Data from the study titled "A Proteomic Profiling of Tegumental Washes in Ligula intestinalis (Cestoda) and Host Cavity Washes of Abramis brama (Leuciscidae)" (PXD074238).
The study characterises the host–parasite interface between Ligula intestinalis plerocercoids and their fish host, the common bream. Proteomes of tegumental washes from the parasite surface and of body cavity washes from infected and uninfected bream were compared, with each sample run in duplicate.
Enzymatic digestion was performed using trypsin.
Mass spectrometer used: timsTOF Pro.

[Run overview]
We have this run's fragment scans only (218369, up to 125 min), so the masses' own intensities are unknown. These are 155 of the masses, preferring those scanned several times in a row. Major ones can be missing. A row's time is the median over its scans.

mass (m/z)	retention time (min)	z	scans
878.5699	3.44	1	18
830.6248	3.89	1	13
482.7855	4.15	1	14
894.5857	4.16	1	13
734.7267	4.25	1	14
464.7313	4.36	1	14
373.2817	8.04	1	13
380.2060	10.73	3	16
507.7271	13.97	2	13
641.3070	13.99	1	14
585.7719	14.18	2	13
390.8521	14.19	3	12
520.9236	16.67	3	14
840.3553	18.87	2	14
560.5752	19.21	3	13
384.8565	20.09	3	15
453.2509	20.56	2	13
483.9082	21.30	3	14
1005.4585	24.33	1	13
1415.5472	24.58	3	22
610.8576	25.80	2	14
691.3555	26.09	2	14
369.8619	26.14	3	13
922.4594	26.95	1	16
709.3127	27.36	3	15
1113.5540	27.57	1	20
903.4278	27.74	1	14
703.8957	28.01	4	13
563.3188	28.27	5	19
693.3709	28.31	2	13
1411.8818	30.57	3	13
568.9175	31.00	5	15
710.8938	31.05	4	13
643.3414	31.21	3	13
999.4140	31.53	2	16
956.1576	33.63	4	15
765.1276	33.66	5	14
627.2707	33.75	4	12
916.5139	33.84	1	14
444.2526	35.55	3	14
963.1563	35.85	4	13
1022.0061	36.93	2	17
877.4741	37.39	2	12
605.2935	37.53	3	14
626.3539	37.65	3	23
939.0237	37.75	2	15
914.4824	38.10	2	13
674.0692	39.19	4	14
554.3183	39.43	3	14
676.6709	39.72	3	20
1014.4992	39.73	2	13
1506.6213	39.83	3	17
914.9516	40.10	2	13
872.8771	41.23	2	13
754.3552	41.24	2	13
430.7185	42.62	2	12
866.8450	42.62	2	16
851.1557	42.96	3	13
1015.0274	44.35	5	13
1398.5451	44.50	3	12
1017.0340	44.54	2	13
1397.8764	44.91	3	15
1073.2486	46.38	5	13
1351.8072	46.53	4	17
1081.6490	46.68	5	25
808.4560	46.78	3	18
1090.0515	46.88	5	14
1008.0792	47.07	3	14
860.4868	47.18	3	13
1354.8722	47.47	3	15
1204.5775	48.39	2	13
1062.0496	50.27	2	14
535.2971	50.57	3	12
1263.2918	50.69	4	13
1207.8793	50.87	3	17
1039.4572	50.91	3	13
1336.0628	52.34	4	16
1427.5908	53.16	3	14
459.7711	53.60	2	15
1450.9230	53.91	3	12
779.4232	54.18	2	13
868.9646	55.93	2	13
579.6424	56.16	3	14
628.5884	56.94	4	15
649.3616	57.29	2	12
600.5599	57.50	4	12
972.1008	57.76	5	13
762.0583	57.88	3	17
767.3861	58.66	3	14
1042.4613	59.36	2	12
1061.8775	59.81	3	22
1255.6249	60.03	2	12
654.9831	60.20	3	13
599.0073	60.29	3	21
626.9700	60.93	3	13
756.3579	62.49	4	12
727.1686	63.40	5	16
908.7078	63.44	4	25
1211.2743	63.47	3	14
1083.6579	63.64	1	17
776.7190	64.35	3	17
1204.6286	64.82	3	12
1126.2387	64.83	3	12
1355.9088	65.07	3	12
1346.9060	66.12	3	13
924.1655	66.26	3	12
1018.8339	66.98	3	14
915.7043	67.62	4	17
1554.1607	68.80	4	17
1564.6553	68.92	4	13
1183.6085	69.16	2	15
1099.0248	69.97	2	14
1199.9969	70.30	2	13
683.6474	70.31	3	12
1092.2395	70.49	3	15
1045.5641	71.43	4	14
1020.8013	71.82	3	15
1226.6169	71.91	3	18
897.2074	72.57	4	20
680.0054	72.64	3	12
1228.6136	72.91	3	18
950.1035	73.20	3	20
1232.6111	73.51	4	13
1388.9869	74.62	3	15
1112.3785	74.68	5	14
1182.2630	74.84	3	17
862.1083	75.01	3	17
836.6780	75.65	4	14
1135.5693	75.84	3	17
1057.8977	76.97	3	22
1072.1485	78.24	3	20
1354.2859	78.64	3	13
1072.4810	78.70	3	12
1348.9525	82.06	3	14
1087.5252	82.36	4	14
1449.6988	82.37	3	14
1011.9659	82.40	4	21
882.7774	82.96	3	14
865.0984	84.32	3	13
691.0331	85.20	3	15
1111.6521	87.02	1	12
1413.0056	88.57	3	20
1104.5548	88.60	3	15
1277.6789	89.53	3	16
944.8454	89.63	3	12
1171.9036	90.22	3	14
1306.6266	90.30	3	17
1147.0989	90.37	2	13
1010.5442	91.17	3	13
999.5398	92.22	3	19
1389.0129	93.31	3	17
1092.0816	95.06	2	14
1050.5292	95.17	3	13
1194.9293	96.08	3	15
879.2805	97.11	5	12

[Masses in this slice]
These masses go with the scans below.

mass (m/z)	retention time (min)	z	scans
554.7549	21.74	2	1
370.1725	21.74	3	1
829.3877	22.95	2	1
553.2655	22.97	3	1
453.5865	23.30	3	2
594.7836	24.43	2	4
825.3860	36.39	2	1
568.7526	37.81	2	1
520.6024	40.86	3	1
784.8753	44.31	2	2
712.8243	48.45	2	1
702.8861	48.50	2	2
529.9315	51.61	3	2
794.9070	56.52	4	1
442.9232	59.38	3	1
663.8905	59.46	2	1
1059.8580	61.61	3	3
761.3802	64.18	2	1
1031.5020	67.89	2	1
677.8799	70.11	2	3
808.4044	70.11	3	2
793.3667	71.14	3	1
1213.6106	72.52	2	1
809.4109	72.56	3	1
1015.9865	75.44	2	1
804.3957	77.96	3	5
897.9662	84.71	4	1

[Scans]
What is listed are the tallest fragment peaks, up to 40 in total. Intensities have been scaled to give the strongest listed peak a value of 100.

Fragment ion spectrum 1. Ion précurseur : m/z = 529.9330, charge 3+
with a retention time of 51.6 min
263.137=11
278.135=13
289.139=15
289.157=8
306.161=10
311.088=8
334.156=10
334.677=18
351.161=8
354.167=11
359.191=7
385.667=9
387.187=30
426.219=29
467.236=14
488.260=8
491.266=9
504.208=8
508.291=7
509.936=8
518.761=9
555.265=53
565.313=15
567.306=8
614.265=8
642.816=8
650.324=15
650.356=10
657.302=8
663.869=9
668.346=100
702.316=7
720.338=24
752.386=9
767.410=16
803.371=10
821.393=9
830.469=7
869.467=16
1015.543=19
Explained peaks: 289.157 y2+ +NR, 426.219 y3+ +H, 555.265 y4+ +E, 278.135 y4++, 668.346 y5+ +L, 334.677 y5++, 767.410 y6+ +V, 1015.543 y8+ +FT, 387.187 b3+ +(fo)-TKE, 720.338 b5+ +WF, 821.393 b6+ +T, 650.324 b10++, 702.316 b5-H2O+, 803.371 b6-H2O+, 359.191 a3+, 306.161 int(WF-CO), 334.156 int(WF)
Suggested sequence: (fo)-TKEWFTVLEHNR (85%)

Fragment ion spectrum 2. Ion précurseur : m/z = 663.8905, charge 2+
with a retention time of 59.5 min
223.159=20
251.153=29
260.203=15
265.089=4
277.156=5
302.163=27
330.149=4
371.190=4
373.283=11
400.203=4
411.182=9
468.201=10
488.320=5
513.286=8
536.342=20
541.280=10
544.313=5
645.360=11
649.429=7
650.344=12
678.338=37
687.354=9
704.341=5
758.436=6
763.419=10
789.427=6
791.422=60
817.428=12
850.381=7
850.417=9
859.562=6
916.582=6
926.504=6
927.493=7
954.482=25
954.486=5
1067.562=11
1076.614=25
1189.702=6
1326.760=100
Explained peaks: 373.283 y3+ +LLK, 536.342 y4+ +Y, 649.429 y5+ +L, 859.562 y7+ +PL, 916.582 y8+ +G, 1076.614 y9+ +C(cam), 1189.702 y10+ +L, 251.153 b2+ +HL, 411.182 b3+ +C(cam), 468.201 b4+ +G, 678.338 b6+ +PL, 791.422 b7+ +L, 954.486 b8+ +Y, 1067.562 b9+ +L, 223.159 a2+, 650.344 a6+, 1326.760 parent+, 277.156 int(LY)
Suggested sequence: HLC(cam)GPLLYLLK (90%)

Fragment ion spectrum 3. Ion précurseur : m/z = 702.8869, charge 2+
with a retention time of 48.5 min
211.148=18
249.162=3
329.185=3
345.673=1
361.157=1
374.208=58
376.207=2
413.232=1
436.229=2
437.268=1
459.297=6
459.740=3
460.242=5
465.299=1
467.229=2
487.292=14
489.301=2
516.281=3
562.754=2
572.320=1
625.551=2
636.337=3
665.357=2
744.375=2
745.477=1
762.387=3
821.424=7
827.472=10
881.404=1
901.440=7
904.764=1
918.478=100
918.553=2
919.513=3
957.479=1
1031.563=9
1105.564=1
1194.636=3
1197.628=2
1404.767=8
Explained peaks: 436.229 y3+ +NFR, 636.337 y5+ +TV, 821.424 y7+ +GQ, 918.478 y8+ +P, 459.740 y8++, 1031.563 y9+ +I, 516.281 y9++, 1194.636 y10+ +Y, 211.148 b2+ +PI, 374.208 b3+ +Y, 487.292 b4+ +I, 901.440 y8-NH3+, 459.297 a4+, 1404.767 parent+
Suggested sequence: PIYIPGQTVNFR (99%)

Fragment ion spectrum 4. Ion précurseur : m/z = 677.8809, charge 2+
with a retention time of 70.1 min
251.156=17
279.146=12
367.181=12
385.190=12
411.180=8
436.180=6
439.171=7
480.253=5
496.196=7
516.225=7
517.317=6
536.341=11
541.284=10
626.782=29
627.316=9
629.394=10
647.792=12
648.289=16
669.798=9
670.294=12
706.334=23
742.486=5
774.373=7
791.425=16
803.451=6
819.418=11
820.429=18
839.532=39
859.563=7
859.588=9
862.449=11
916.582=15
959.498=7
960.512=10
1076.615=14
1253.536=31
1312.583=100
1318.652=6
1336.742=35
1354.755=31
Against scan 2, this peptide measures about 27.98 Da heavier. Recurring here: scan 2's y4+, y7+, y8+ and y9+. Shifted by that mass: scan 2's b3+ to 439.171, b6+ to 706.334, b7+ to 819.418.
Explained peaks: 536.341 y4+, 859.563 y7+ +PLL, 916.582 y8+ +G, 1076.615 y9+ +C(cam), 279.146 b2+ +(fo)-HL, 439.171 b3+ +C(cam), 496.196 b4+ +G, 706.334 b6+ +PL, 819.418 b7+ +L, 411.180 a3+, 791.425 a7+, 1354.755 parent+
Suggested sequence: (fo)-HLC(cam)GPLLYLLK (85%)

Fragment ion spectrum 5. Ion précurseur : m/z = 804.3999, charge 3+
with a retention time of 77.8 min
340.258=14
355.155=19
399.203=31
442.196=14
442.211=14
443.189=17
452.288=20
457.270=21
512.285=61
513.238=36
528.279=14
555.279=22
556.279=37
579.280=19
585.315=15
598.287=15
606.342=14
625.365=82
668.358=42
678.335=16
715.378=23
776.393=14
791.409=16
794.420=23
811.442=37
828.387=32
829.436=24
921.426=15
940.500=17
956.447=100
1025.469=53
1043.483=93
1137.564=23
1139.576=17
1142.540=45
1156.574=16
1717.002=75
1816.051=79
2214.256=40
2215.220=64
Explained peaks: 399.203 y4+, 512.285 y5+ +L, 625.365 y6+ +I, 811.442 y7+ +W, 940.500 y8+ +E, 1142.540 y10+ +SD, 442.196 b4+, 555.279 b5+ +L, 668.358 b6+ +L, 828.387 b7+ +C(cam), 956.447 b9+ +GA, 1043.483 b10+ +S, 1156.574 b11+ +L, 1025.469 b10-H2O+
Suggested sequence: SPQELLC(cam)GASLISDEWILTAAH (99%)

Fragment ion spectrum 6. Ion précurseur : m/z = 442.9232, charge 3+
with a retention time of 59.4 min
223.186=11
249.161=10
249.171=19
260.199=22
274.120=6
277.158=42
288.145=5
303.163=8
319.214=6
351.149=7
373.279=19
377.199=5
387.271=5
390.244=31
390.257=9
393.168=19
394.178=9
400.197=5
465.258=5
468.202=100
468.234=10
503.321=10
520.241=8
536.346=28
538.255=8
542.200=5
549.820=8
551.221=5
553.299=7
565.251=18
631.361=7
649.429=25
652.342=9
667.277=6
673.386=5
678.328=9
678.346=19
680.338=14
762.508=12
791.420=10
Same neutral mass as scan 2, in a different charge state and at about the same time. Shared peaks include that scan's b4+, b6+, b7+, y3+, y4+ and y5+.
Explained peaks: 260.199 y2+ +LK, 373.279 y3+ +L, 536.346 y4+ +Y, 649.429 y5+ +L, 762.508 y6+ +L, 468.202 b4+, 565.251 b5+ +P, 678.346 b6+ +L, 791.420 b7+ +L, 393.168 b3-H2O+, 274.120 int(LC(cam)), 503.321 int(LLYL)
Suggested sequence: HLC(cam)GPLLYLLK (99%)

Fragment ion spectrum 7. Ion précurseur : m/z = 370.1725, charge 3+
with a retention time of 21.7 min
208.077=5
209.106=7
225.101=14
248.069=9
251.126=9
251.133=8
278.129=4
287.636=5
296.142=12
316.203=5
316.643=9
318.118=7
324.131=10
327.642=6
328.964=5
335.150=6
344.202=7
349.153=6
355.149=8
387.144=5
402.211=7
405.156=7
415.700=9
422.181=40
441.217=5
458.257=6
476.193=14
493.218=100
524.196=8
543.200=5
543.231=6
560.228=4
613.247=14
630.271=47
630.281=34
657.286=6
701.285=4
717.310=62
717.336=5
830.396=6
Explained peaks: 335.150 y2+ +C(cam)R, 422.181 y3+ +S, 493.218 y4+ +A, 630.281 y5+ +H, 717.310 y6+ +S, 830.396 y7+ +L, 415.700 y7++, 405.156 y3-NH3+, 476.193 y4-NH3+, 613.247 y5-NH3+, 225.101 int(SH), 248.069 int(SC(cam))
Suggested sequence: MFLSHASC(cam)R (99%)

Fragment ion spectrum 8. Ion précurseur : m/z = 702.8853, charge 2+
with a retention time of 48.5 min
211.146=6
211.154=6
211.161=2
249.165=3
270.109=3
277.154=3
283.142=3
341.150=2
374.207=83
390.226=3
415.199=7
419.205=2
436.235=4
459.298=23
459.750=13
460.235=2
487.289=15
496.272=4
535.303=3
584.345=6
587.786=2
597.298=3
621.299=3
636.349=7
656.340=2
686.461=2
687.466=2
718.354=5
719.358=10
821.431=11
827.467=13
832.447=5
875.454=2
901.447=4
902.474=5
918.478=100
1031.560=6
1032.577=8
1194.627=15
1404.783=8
Same precursor as scan 3 and at about the same time. The peaks in common include that scan's b4+, y3+, y5+, y7+, y8+, y8++, y9+ and y10+.
Explained peaks: 436.235 y3+ +NFR, 535.303 y4+ +V, 636.349 y5+ +T, 821.431 y7+ +GQ, 918.478 y8+ +P, 459.750 y8++, 1031.560 y9+ +I, 1194.627 y10+ +Y, 211.146 b2+ +PI, 374.207 b3+ +Y, 487.289 b4+ +I, 584.345 b5+ +P, 419.205 y3-NH3+, 901.447 y8-NH3+, 459.298 a4+, 277.154 int(IY), 283.142 int(PGQ), 597.298 int(PGQTVN)
Suggested sequence: PIYIPGQTVNFR (99%)

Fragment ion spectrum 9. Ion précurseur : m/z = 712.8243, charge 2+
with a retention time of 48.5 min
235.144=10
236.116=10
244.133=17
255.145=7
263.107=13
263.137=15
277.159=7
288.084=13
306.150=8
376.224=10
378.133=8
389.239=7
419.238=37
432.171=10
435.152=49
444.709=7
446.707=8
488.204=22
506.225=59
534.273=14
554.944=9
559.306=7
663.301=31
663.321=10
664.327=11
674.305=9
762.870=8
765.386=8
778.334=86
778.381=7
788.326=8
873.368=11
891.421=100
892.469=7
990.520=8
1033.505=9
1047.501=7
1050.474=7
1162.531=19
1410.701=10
Explained peaks: no ion series assigned
Suggested sequence: unidentified

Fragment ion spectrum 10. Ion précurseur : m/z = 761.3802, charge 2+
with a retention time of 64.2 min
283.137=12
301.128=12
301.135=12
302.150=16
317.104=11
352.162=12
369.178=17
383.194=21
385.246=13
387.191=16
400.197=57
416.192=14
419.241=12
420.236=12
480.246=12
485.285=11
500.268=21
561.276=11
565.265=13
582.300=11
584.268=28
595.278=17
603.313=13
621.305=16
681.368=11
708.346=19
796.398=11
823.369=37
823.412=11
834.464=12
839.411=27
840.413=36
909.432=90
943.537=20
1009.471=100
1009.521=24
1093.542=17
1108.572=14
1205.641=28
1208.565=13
Explained peaks: 419.241 y3+ +MLR, 621.305 y5+ +SD, 839.411 y7+ +AF, 1009.521 y9+ +AV, 1108.572 y10+ +V, 1205.641 y11+ +P, 603.313 y11++, 317.104 b3+ +SND, 584.268 b6+ +PVA, 383.194 int(DPVA)
Suggested sequence: SNDPVAVAFSDMLR (80%)

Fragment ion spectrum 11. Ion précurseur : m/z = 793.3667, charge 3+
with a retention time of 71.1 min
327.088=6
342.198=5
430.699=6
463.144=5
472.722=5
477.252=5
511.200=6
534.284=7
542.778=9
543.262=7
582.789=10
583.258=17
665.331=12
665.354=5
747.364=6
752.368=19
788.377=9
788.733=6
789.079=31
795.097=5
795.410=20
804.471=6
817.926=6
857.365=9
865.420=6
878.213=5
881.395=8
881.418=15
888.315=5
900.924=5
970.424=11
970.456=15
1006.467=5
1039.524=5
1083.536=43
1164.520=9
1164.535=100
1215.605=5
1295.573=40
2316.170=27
Explained peaks: 534.284 y5+, 665.331 y6+ +M, 752.368 y7+ +S, 881.395 y8+ +E, 1164.535 y10+ +PW, 1295.573 y11+ +M, 857.365 b7+, 970.456 b8+ +L, 1083.536 b9+ +I
Suggested sequence: MHVTLC(cam)DLIMPWESMSATQK (90%)

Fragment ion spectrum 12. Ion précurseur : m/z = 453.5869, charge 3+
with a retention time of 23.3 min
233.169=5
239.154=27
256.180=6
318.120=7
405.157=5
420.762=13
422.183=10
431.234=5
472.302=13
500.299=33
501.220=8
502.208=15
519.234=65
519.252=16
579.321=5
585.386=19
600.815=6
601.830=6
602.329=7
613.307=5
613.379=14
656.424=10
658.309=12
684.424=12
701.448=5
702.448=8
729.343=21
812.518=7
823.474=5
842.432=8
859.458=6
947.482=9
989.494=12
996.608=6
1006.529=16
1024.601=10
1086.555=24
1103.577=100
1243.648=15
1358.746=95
Explained peaks: 422.183 y3+ +SC(cam)R, 519.234 y4+ +P, 859.458 y7+ +LAR, 1006.529 y8+ +F, 1103.577 y9+ +P, 613.379 b5+, 420.762 b7++ +AR, 1024.601 b9+ +PS, 318.120 y2-NH3+, 405.157 y3-NH3+, 501.220 y4-H2O+, 502.208 y4-NH3+, 658.309 y5-NH3+, 729.343 y6-NH3+, 842.432 y7-NH3+, 989.494 y8-NH3+, 1086.555 y9-NH3+, 823.474 b7-NH3+, 996.608 a9+, 1358.746 parent+
Suggested sequence: (fo)-VKPFLARPSC(cam)R (90%)

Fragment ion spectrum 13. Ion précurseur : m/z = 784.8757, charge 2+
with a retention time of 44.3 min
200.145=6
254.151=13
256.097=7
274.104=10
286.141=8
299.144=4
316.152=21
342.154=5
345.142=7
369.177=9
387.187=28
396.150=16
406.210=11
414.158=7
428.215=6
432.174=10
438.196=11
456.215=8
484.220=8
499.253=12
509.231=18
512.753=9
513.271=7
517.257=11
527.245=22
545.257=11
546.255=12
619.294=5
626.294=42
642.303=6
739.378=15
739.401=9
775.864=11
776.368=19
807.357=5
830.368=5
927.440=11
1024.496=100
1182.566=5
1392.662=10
Explained peaks: no ion series assigned
Suggested sequence: no peptide assigned

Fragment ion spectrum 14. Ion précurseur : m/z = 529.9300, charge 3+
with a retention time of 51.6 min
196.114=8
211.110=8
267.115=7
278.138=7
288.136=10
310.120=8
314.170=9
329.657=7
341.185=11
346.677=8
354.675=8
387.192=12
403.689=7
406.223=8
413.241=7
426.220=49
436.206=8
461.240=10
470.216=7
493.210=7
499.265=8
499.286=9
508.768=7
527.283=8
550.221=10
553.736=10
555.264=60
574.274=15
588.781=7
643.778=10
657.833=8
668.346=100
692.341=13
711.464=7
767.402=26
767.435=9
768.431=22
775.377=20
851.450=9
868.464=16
Same precursor as scan 1 and at about the same time. Recurring here: scan 1's b3+, y3+, y4+, y4++ and y5+.
Explained peaks: 426.220 y3+ +HNR, 555.264 y4+ +E, 278.138 y4++, 668.346 y5+ +L, 868.464 y7+ +TV, 387.192 b3+ +(fo)-TKE, 499.265 y8-H2O++
Suggested sequence: (fo)-TKEWFTVLEHNR (55%)

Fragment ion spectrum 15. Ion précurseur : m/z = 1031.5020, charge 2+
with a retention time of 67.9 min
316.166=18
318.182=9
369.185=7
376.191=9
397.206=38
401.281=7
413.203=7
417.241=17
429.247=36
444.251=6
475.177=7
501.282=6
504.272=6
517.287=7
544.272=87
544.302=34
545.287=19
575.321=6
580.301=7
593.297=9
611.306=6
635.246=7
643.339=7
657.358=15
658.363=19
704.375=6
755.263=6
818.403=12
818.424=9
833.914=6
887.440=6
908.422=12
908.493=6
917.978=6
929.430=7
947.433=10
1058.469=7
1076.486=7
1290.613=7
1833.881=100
Explained peaks: 417.241 y3+ +ELR, 504.272 y4+ +S, 575.321 y5+ +A, 818.403 y7+ +DQ, 947.433 y8+ +E, 1076.486 y9+ +E, 1290.613 y11+ +IT, 1833.881 y16+, 397.206 b4+, 544.272 b5+ +F, 657.358 b6+ +I, 929.430 y8-H2O+, 1058.469 y9-H2O+, 316.166 int(PAF), 429.247 int(PAFI)
Suggested sequence: (ac)-SVPAFIDITEEDQASELR (99%)

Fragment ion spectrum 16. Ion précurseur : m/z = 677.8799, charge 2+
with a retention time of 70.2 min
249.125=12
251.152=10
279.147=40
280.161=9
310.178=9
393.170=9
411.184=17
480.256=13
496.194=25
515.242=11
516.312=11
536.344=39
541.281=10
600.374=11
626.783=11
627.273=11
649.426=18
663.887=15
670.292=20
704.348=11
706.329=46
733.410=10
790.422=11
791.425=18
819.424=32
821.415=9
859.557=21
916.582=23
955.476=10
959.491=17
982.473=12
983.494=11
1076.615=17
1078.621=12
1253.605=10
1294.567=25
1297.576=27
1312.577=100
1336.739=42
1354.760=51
Same precursor as scan 4 and at about the same time. Shared peaks include scan 4's b2+, b4+, b6+, b7+, y4+, y7+, y8+ and y9+.
Explained peaks: 536.344 y4+, 649.426 y5+ +L, 859.557 y7+ +PL, 916.582 y8+ +G, 1076.615 y9+ +C(cam), 279.147 b2+ +(fo)-HL, 496.194 b4+ +C(cam)G, 706.329 b6+ +PL, 819.424 b7+ +L, 982.473 b8+ +Y, 251.152 a2+, 411.184 a3+, 791.425 a7+, 600.374 int(PLLYL)
Suggested sequence: (fo)-HLC(cam)GPLLYLLK (80%)

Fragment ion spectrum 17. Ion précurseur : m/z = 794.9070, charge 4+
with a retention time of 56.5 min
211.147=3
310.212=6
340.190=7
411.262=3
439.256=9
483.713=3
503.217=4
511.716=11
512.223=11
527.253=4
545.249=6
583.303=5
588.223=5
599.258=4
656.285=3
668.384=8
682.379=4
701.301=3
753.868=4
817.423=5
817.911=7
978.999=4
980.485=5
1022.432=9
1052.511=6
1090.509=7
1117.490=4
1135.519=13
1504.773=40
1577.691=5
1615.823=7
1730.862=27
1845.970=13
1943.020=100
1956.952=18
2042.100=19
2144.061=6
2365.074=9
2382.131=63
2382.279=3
Explained peaks: 668.384 y5+, 1052.511 y9+, 583.303 y10++ +L, 1504.773 y13+ +PEI, 1845.970 y16+ +IVE, 1943.020 y17+ +P, 2042.100 y18+ +V, 1022.432 b9+, 1135.519 b10+ +I, 310.212 int(IVP), 439.256 int(PIVE)
Suggested sequence: YASIC(cam)QQNGIVPIVEPEILPDGDHDLKR (90%)

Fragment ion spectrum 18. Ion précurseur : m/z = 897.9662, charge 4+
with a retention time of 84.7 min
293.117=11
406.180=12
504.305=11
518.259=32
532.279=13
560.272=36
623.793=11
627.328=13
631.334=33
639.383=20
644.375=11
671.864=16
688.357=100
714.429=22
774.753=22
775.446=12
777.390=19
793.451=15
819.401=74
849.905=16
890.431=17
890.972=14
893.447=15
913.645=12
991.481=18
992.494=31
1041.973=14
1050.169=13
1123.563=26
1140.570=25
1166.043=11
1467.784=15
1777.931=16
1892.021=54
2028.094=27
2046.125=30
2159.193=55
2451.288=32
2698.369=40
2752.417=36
Explained peaks: 518.259 y4+, 631.334 y5+ +L, 688.357 y6+ +G, 819.401 y7+ +M, 890.431 y8+ +A, 991.481 y9+ +T, 777.390 b6+, 1892.021 b16+, 2159.193 b19+ +PGI, 774.753 b20+++ +Y, 2451.288 b21+ +E, 2028.094 b18-H2O+, 2752.417 b24-H2O+, 893.447 parent-H2O++++, 560.272 int(PGIYE)
Suggested sequence: HSLYYIYTALSRPVNLPGIYEFTAMGLLDDR (90%)

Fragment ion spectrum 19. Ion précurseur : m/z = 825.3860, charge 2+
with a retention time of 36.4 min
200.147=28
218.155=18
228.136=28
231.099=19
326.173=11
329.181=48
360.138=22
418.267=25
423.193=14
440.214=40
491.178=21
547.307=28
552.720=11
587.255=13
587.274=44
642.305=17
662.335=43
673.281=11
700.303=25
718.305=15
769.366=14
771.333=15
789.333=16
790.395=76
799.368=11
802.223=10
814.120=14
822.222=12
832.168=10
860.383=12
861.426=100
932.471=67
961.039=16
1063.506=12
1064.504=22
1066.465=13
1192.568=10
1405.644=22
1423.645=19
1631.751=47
Explained peaks: 418.267 y4+, 547.307 y5+ +E, 662.335 y6+ +D, 790.395 y7+ +Q, 861.426 y8+ +A, 932.471 y9+ +A, 1063.506 y10+ +M, 1192.568 y11+ +E, 228.136 b2+ +NL, 329.181 b3+ +T, 587.274 b5+ +EE, 718.305 b6+ +M, 789.333 b7+ +A, 860.383 b8+ +A, 440.214 b4-H2O+, 700.303 b6-H2O+, 771.333 b7-H2O+, 231.099 int(TE), 360.138 int(TEE), 491.178 int(TEEM)
Suggested sequence: NLTEEMAAQDESIGK(me) (45%) or NLTEEMAAQDE(me)SIGK (10%)
The fragments leave the site open.

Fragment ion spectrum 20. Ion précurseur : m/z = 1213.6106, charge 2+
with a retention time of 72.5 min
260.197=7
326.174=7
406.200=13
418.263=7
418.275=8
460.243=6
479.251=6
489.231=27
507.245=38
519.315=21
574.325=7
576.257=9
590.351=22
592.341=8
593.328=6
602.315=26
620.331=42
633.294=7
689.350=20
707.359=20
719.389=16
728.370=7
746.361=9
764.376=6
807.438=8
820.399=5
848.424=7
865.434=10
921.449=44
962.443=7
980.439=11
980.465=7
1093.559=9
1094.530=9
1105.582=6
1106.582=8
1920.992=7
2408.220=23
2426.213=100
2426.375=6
Explained peaks: 260.197 y2+ +LK, 418.263 y4+ +GT, 519.315 y5+ +T, 590.351 y6+ +A, 719.389 y7+ +E, 921.449 y9+ +DS, 1105.582 y11+ +AI, 406.200 b3+ +IYE, 507.245 b4+ +T, 620.331 b5+ +L, 707.359 b6+ +S, 764.376 b7+ +G, 865.434 b8+ +T, 980.465 b9+ +D, 1093.559 b10+ +I, 489.231 b4-H2O+, 602.315 b5-H2O+, 689.350 b6-H2O+, 746.361 b7-H2O+, 962.443 b9-H2O+, 479.251 a4+, 2426.213 parent+, 1106.582 y11+ isotope
Suggested sequence: IYETLSGTDILDAIDSEATGTLK (99%)

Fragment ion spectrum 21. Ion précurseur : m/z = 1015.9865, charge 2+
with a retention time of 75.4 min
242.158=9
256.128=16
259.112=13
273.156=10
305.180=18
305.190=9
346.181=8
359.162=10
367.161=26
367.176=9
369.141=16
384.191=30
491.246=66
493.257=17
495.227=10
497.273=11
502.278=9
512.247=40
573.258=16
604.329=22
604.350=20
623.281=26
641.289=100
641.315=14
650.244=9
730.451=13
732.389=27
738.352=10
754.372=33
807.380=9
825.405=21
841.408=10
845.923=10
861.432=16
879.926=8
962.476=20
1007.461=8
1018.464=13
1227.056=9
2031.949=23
Explained peaks: 305.180 y3+ +TGK, 491.246 y5+ +GE, 604.329 y6+ +I, 732.389 y7+ +Q, 861.432 y8+ +E, 962.476 y9+ +T, 256.128 b2+ +(fo)-NL, 384.191 b3+ +Q, 512.247 b4+ +Q, 641.289 b5+ +E, 754.372 b6+ +I, 841.408 b7+ +S, 879.926 y16-NH3++, 367.161 b3-NH3+, 495.227 b4-NH3+, 623.281 b5-H2O+
Suggested sequence: (fo)-NLQQEISDLTEQIGETGK (70%) or (fo)-NLQQEISDLTEQLGETGK (20%)
Leucine and isoleucine cannot be told apart here.

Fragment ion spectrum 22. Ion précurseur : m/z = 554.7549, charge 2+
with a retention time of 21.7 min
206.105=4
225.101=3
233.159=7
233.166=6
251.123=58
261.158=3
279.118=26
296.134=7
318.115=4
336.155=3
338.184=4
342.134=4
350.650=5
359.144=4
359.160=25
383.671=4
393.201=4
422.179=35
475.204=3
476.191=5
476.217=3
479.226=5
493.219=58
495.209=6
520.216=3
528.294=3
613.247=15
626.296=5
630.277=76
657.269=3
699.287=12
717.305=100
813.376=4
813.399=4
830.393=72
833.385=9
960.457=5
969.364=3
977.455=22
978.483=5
The same neutral mass as scan 7, at another charge and at about the same time. The peaks in common include scan 7's y3+, y4+, y5+, y6+ and y7+.
Explained peaks: 422.179 y3+ +SC(cam)R, 493.219 y4+ +A, 630.277 y5+ +H, 717.305 y6+ +S, 359.160 y6++, 830.393 y7+ +L, 977.455 y8+ +F, 279.118 b2+ +MF, 479.226 b4+ +LS, 475.204 y4-H2O+, 476.191 y4-NH3+, 613.247 y5-NH3+, 699.287 y6-H2O+, 350.650 y6-NH3++, 813.376 y7-NH3+, 251.123 a2+, 233.166 int(FL-CO), 261.158 int(FL), 296.134 int(SHA), 338.184 int(LSH)
Suggested sequence: MFLSHASC(cam)R (99%)

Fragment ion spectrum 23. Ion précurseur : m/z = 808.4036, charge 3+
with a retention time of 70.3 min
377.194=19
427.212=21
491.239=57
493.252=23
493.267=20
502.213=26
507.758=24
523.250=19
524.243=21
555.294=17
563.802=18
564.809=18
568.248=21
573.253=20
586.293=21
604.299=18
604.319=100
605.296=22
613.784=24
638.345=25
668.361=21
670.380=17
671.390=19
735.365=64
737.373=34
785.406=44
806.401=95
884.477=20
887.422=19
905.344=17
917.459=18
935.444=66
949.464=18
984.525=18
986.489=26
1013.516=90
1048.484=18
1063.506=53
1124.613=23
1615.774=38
Explained peaks: 377.194 y3+ +MAR, 491.239 y4+ +N, 604.319 y5+ +L, 735.365 y6+ +M, 806.401 y7+ +A, 935.444 y8+ +E, 1063.506 y9+ +Q, 613.784 y10++ +Y, 670.380 b6+, 785.406 b7+ +D, 884.477 b8+ +V, 1013.516 b9+ +E, 523.250 y9-H2O++
Suggested sequence: LVVTQEDVELAYQEAMLNMAR (99%)

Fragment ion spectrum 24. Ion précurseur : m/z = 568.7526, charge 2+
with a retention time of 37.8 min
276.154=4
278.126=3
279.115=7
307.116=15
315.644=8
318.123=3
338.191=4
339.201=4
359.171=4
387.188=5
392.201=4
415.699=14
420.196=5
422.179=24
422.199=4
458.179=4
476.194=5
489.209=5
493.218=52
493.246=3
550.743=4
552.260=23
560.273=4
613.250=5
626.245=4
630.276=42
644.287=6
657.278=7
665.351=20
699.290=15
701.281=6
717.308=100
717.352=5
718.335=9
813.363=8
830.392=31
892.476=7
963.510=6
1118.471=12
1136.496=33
Relative to scan 7, the neutral mass is about 27.99 Da heavier. Shared peaks include scan 7's y3+, y4+, y5+, y6+, y7+ and y7++.
Explained peaks: 422.179 y3+ +SC(cam)R, 493.218 y4+ +A, 630.276 y5+ +H, 315.644 y5++, 717.308 y6+ +S, 830.392 y7+ +L, 415.699 y7++, 420.196 b3+ +(fo)-MFL, 644.287 b5+ +SH, 318.123 y2-NH3+, 476.194 y4-NH3+, 613.250 y5-NH3+, 699.290 y6-H2O+, 813.363 y7-NH3+, 489.209 b4-H2O+, 279.115 a2+, 392.201 a3+, 1136.496 parent+
Suggested sequence: (fo)-MFLSHASC(cam)R (85%)

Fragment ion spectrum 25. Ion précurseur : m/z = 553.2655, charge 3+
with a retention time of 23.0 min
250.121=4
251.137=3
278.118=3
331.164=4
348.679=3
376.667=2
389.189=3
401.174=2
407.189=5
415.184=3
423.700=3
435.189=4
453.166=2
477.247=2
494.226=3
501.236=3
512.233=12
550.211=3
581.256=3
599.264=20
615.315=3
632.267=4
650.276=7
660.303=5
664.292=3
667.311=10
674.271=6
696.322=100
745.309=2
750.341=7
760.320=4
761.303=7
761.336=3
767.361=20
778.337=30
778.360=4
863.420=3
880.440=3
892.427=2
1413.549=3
Explained peaks: 512.233 y4+, 599.264 y5+ +S, 696.322 y6+ +P, 767.361 y7+ +A, 880.440 y8+ +I, 278.118 b2+ +NY, 650.276 b5+ +KDE, 778.337 b6+ +Q, 331.164 y3-H2O+, 494.226 y4-H2O+, 581.256 y5-H2O+, 750.341 y7-NH3+, 863.420 y8-NH3+, 389.189 b3-NH3+, 632.267 b5-H2O+, 760.320 b6-H2O+, 761.303 b6-NH3+, 250.121 a2+, 435.189 int(PSYS), 550.211 int(PSYSS(fo))
Suggested sequence: NYKDEQIAPSYSS(fo)K (45%) or NYKDEQIAPSYS(fo)SK (45%)
The fragments leave the site open.

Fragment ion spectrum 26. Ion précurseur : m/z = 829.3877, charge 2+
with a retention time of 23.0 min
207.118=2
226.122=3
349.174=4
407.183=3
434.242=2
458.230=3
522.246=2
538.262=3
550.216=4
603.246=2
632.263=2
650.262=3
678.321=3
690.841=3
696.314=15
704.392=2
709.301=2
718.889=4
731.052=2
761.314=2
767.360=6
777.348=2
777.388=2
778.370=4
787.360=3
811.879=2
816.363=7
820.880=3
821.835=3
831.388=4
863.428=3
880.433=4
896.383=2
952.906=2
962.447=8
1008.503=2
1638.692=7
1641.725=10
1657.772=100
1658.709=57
Explained peaks: 349.174 y3+ +S(fo)SK, 696.314 y6+ +PSY, 767.360 y7+ +A, 880.433 y8+ +I, 1008.503 y9+ +Q, 690.841 y12++ +KDE, 962.447 b8+, 678.321 y6-H2O+, 863.428 y8-NH3+, 632.263 b5-H2O+, 761.314 b6-NH3+, 820.880 parent-NH3++, 1657.772 parent+
Suggested sequence: NYKDEQIAPSYS(fo)SK (15%) or NYKDEQIAPSYSS(fo)K (15%) or NYKDEQIAPSYSSK(fo) (5%)
The fragments leave the site open.

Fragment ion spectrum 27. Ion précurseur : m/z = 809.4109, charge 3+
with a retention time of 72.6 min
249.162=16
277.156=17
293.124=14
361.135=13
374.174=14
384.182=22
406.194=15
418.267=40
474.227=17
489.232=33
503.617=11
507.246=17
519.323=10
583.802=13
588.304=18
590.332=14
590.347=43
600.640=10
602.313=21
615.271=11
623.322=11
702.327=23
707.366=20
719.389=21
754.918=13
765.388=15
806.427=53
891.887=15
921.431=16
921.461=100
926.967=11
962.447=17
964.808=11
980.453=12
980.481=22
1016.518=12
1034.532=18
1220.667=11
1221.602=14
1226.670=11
Same neutral mass as scan 20, at another charge and at about the same time. Shared peaks include that scan's b4+, b6+, b9+, y4+, y5+, y6+, y7+ and y9+.
Explained peaks: 418.267 y4+, 519.323 y5+ +T, 590.347 y6+ +A, 719.389 y7+ +E, 806.427 y8+ +S, 921.461 y9+ +D, 1034.532 y10+ +I, 277.156 b2+ +IY, 406.194 b3+ +E, 507.246 b4+ +T, 707.366 b6+ +LS, 980.453 b9+ +GTD, 1016.518 y10-H2O+, 489.232 b4-H2O+, 602.313 b5-H2O+, 962.447 b9-H2O+, 249.162 a2+, 361.135 int(SGTD)
Suggested sequence: IYETLSGTDILDAIDSEATGTLK (99%)

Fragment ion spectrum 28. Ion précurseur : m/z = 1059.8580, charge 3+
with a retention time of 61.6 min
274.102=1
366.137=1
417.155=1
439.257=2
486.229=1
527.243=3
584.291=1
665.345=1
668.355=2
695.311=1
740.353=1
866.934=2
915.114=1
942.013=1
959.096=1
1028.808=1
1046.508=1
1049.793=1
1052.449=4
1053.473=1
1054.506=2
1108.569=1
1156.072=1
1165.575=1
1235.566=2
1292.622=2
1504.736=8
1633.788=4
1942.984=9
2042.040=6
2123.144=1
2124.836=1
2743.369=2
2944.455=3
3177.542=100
Explained peaks: 1165.575 y10+, 1504.736 y13+ +PEI, 1633.788 y14+ +E, 866.934 y15++ +V, 1942.984 y17+ +PI, 2042.040 y18+ +V, 2743.369 y24+, 1235.566 b11+, 3177.542 parent+
Suggested sequence: YASIC(cam)QQN(deam)GIVPIVEPEILPDGDHDLKR (45%) or YASIC(cam)Q(deam)QNGIVPIVEPEILPDGDHDLKR (5%) or YASIC(cam)QQ(deam)NGIVPIVEPEILPDGDHDLKR (5%)
The fragments leave the site open.

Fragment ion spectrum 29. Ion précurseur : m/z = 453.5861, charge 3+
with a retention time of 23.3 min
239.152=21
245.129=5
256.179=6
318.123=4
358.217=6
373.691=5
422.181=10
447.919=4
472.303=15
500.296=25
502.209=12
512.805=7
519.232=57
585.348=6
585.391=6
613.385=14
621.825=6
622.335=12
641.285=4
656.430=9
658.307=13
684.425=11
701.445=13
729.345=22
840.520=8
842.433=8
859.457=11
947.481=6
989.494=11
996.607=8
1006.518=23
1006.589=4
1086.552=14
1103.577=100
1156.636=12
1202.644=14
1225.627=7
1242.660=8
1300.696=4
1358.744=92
The same precursor as scan 12 and at about the same time. Shared peaks include that scan's y3+, y4+, y7+, y8+ and y9+.
Explained peaks: 422.181 y3+ +SC(cam)R, 519.232 y4+ +P, 373.691 y6++ +AR, 859.457 y7+ +L, 1006.518 y8+ +F, 1103.577 y9+ +P, 500.296 b4+, 840.520 b7+ +LAR, 512.805 b9++ +PS, 318.123 y2-NH3+, 502.209 y4-NH3+, 658.307 y5-NH3+, 729.345 y6-NH3+, 842.433 y7-NH3+, 989.494 y8-NH3+, 1086.552 y9-NH3+, 1006.589 b9-H2O+, 1358.744 parent+, 245.129 int(PF), 585.348 int(PFLAR)
Suggested sequence: (fo)-VKPFLARPSC(cam)R (90%)

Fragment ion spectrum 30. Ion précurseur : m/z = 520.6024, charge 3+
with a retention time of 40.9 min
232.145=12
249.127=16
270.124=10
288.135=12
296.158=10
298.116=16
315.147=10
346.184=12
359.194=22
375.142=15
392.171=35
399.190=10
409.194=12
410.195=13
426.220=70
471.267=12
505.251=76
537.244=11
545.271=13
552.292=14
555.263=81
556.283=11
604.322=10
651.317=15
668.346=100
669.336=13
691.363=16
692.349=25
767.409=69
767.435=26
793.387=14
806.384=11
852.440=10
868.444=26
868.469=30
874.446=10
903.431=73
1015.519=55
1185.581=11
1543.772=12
Against scan 1, the neutral mass is about 27.99 Da lighter. Shared peaks include that scan's y3+, y4+, y5+ and y6+. Shifted by that mass: scan 1's b3+ to 359.194, b5+ to 692.349, b6+ to 793.387.
Explained peaks: 426.220 y3+ +HNR, 555.263 y4+ +E, 668.346 y5+ +L, 767.409 y6+ +V, 868.469 y7+ +T, 1015.519 y8+ +F, 359.194 b3+ +TKE, 545.271 b4+ +W, 692.349 b5+ +F, 793.387 b6+ +T, 409.194 y3-NH3+, 537.244 y4-H2O+, 651.317 y5-NH3+, 874.446 b7-H2O+
Suggested sequence: TKEWFTVLEHNR (99%)

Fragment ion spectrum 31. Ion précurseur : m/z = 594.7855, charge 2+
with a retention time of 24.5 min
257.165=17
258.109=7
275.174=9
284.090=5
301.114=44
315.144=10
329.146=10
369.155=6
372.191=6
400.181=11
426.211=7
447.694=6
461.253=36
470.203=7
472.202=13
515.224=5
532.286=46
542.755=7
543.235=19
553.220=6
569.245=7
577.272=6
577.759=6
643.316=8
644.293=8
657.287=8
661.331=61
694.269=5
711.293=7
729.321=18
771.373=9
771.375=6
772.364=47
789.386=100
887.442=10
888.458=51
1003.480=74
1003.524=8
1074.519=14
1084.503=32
Explained peaks: 275.174 y2+ +QK, 461.253 y3+ +W, 532.286 y4+ +A, 661.331 y5+ +E, 789.386 y6+ +Q, 888.458 y7+ +V, 1003.480 y8+ +D, 1074.519 y9+ +A, 301.114 b3+ +NAD, 400.181 b4+ +V, 657.287 b6+ +QE, 643.316 y5-H2O+, 644.293 y5-NH3+, 771.375 y6-H2O+, 772.364 y6-NH3+, 284.090 b3-NH3+, 711.293 b7-NH3+, 372.191 a4+, 258.109 int(QE), 315.144 int(WQ), 329.146 int(QEA), 472.202 int(DVQE), 515.224 int(QEAW)
Suggested sequence: NADVQEAWQK (99%)

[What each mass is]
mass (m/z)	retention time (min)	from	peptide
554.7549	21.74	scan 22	MFLSHASC(cam)R
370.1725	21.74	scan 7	MFLSHASC(cam)R
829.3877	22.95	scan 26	NYKDEQIAPSYS(fo)SK (only a guess)
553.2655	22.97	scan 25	NYKDEQIAPSYSS(fo)K (site uncertain)
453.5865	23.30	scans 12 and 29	(fo)-VKPFLARPSC(cam)R
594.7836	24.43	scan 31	NADVQEAWQK
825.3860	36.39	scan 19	NLTEEMAAQDESIGK(me) (only a guess)
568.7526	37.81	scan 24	(fo)-MFLSHASC(cam)R
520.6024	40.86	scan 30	TKEWFTVLEHNR
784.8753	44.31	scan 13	unlabelled
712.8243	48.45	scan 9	unlabelled
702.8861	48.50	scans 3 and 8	PIYIPGQTVNFR
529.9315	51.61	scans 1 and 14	(fo)-TKEWFTVLEHNR
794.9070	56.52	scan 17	YASIC(cam)QQNGIVPIVEPEILPDGDHDLKR
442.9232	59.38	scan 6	HLC(cam)GPLLYLLK
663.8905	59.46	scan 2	HLC(cam)GPLLYLLK
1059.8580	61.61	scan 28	YASIC(cam)QQN(deam)GIVPIVEPEILPDGDHDLKR (only a guess)
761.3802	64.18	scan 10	SNDPVAVAFSDMLR (uncertain)
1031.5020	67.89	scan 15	(ac)-SVPAFIDITEEDQASELR
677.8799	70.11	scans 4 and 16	(fo)-HLC(cam)GPLLYLLK
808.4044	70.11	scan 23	LVVTQEDVELAYQEAMLNMAR
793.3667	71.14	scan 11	MHVTLC(cam)DLIMPWESMSATQK
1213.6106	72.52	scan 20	IYETLSGTDILDAIDSEATGTLK
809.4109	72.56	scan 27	IYETLSGTDILDAIDSEATGTLK
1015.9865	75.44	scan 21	(fo)-NLQQEISDLTEQIGETGK (I or L uncertain)
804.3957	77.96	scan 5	SPQELLC(cam)GASLISDEWILTAAH
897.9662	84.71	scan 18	HSLYYIYTALSRPVNLPGIYEFTAMGLLDDR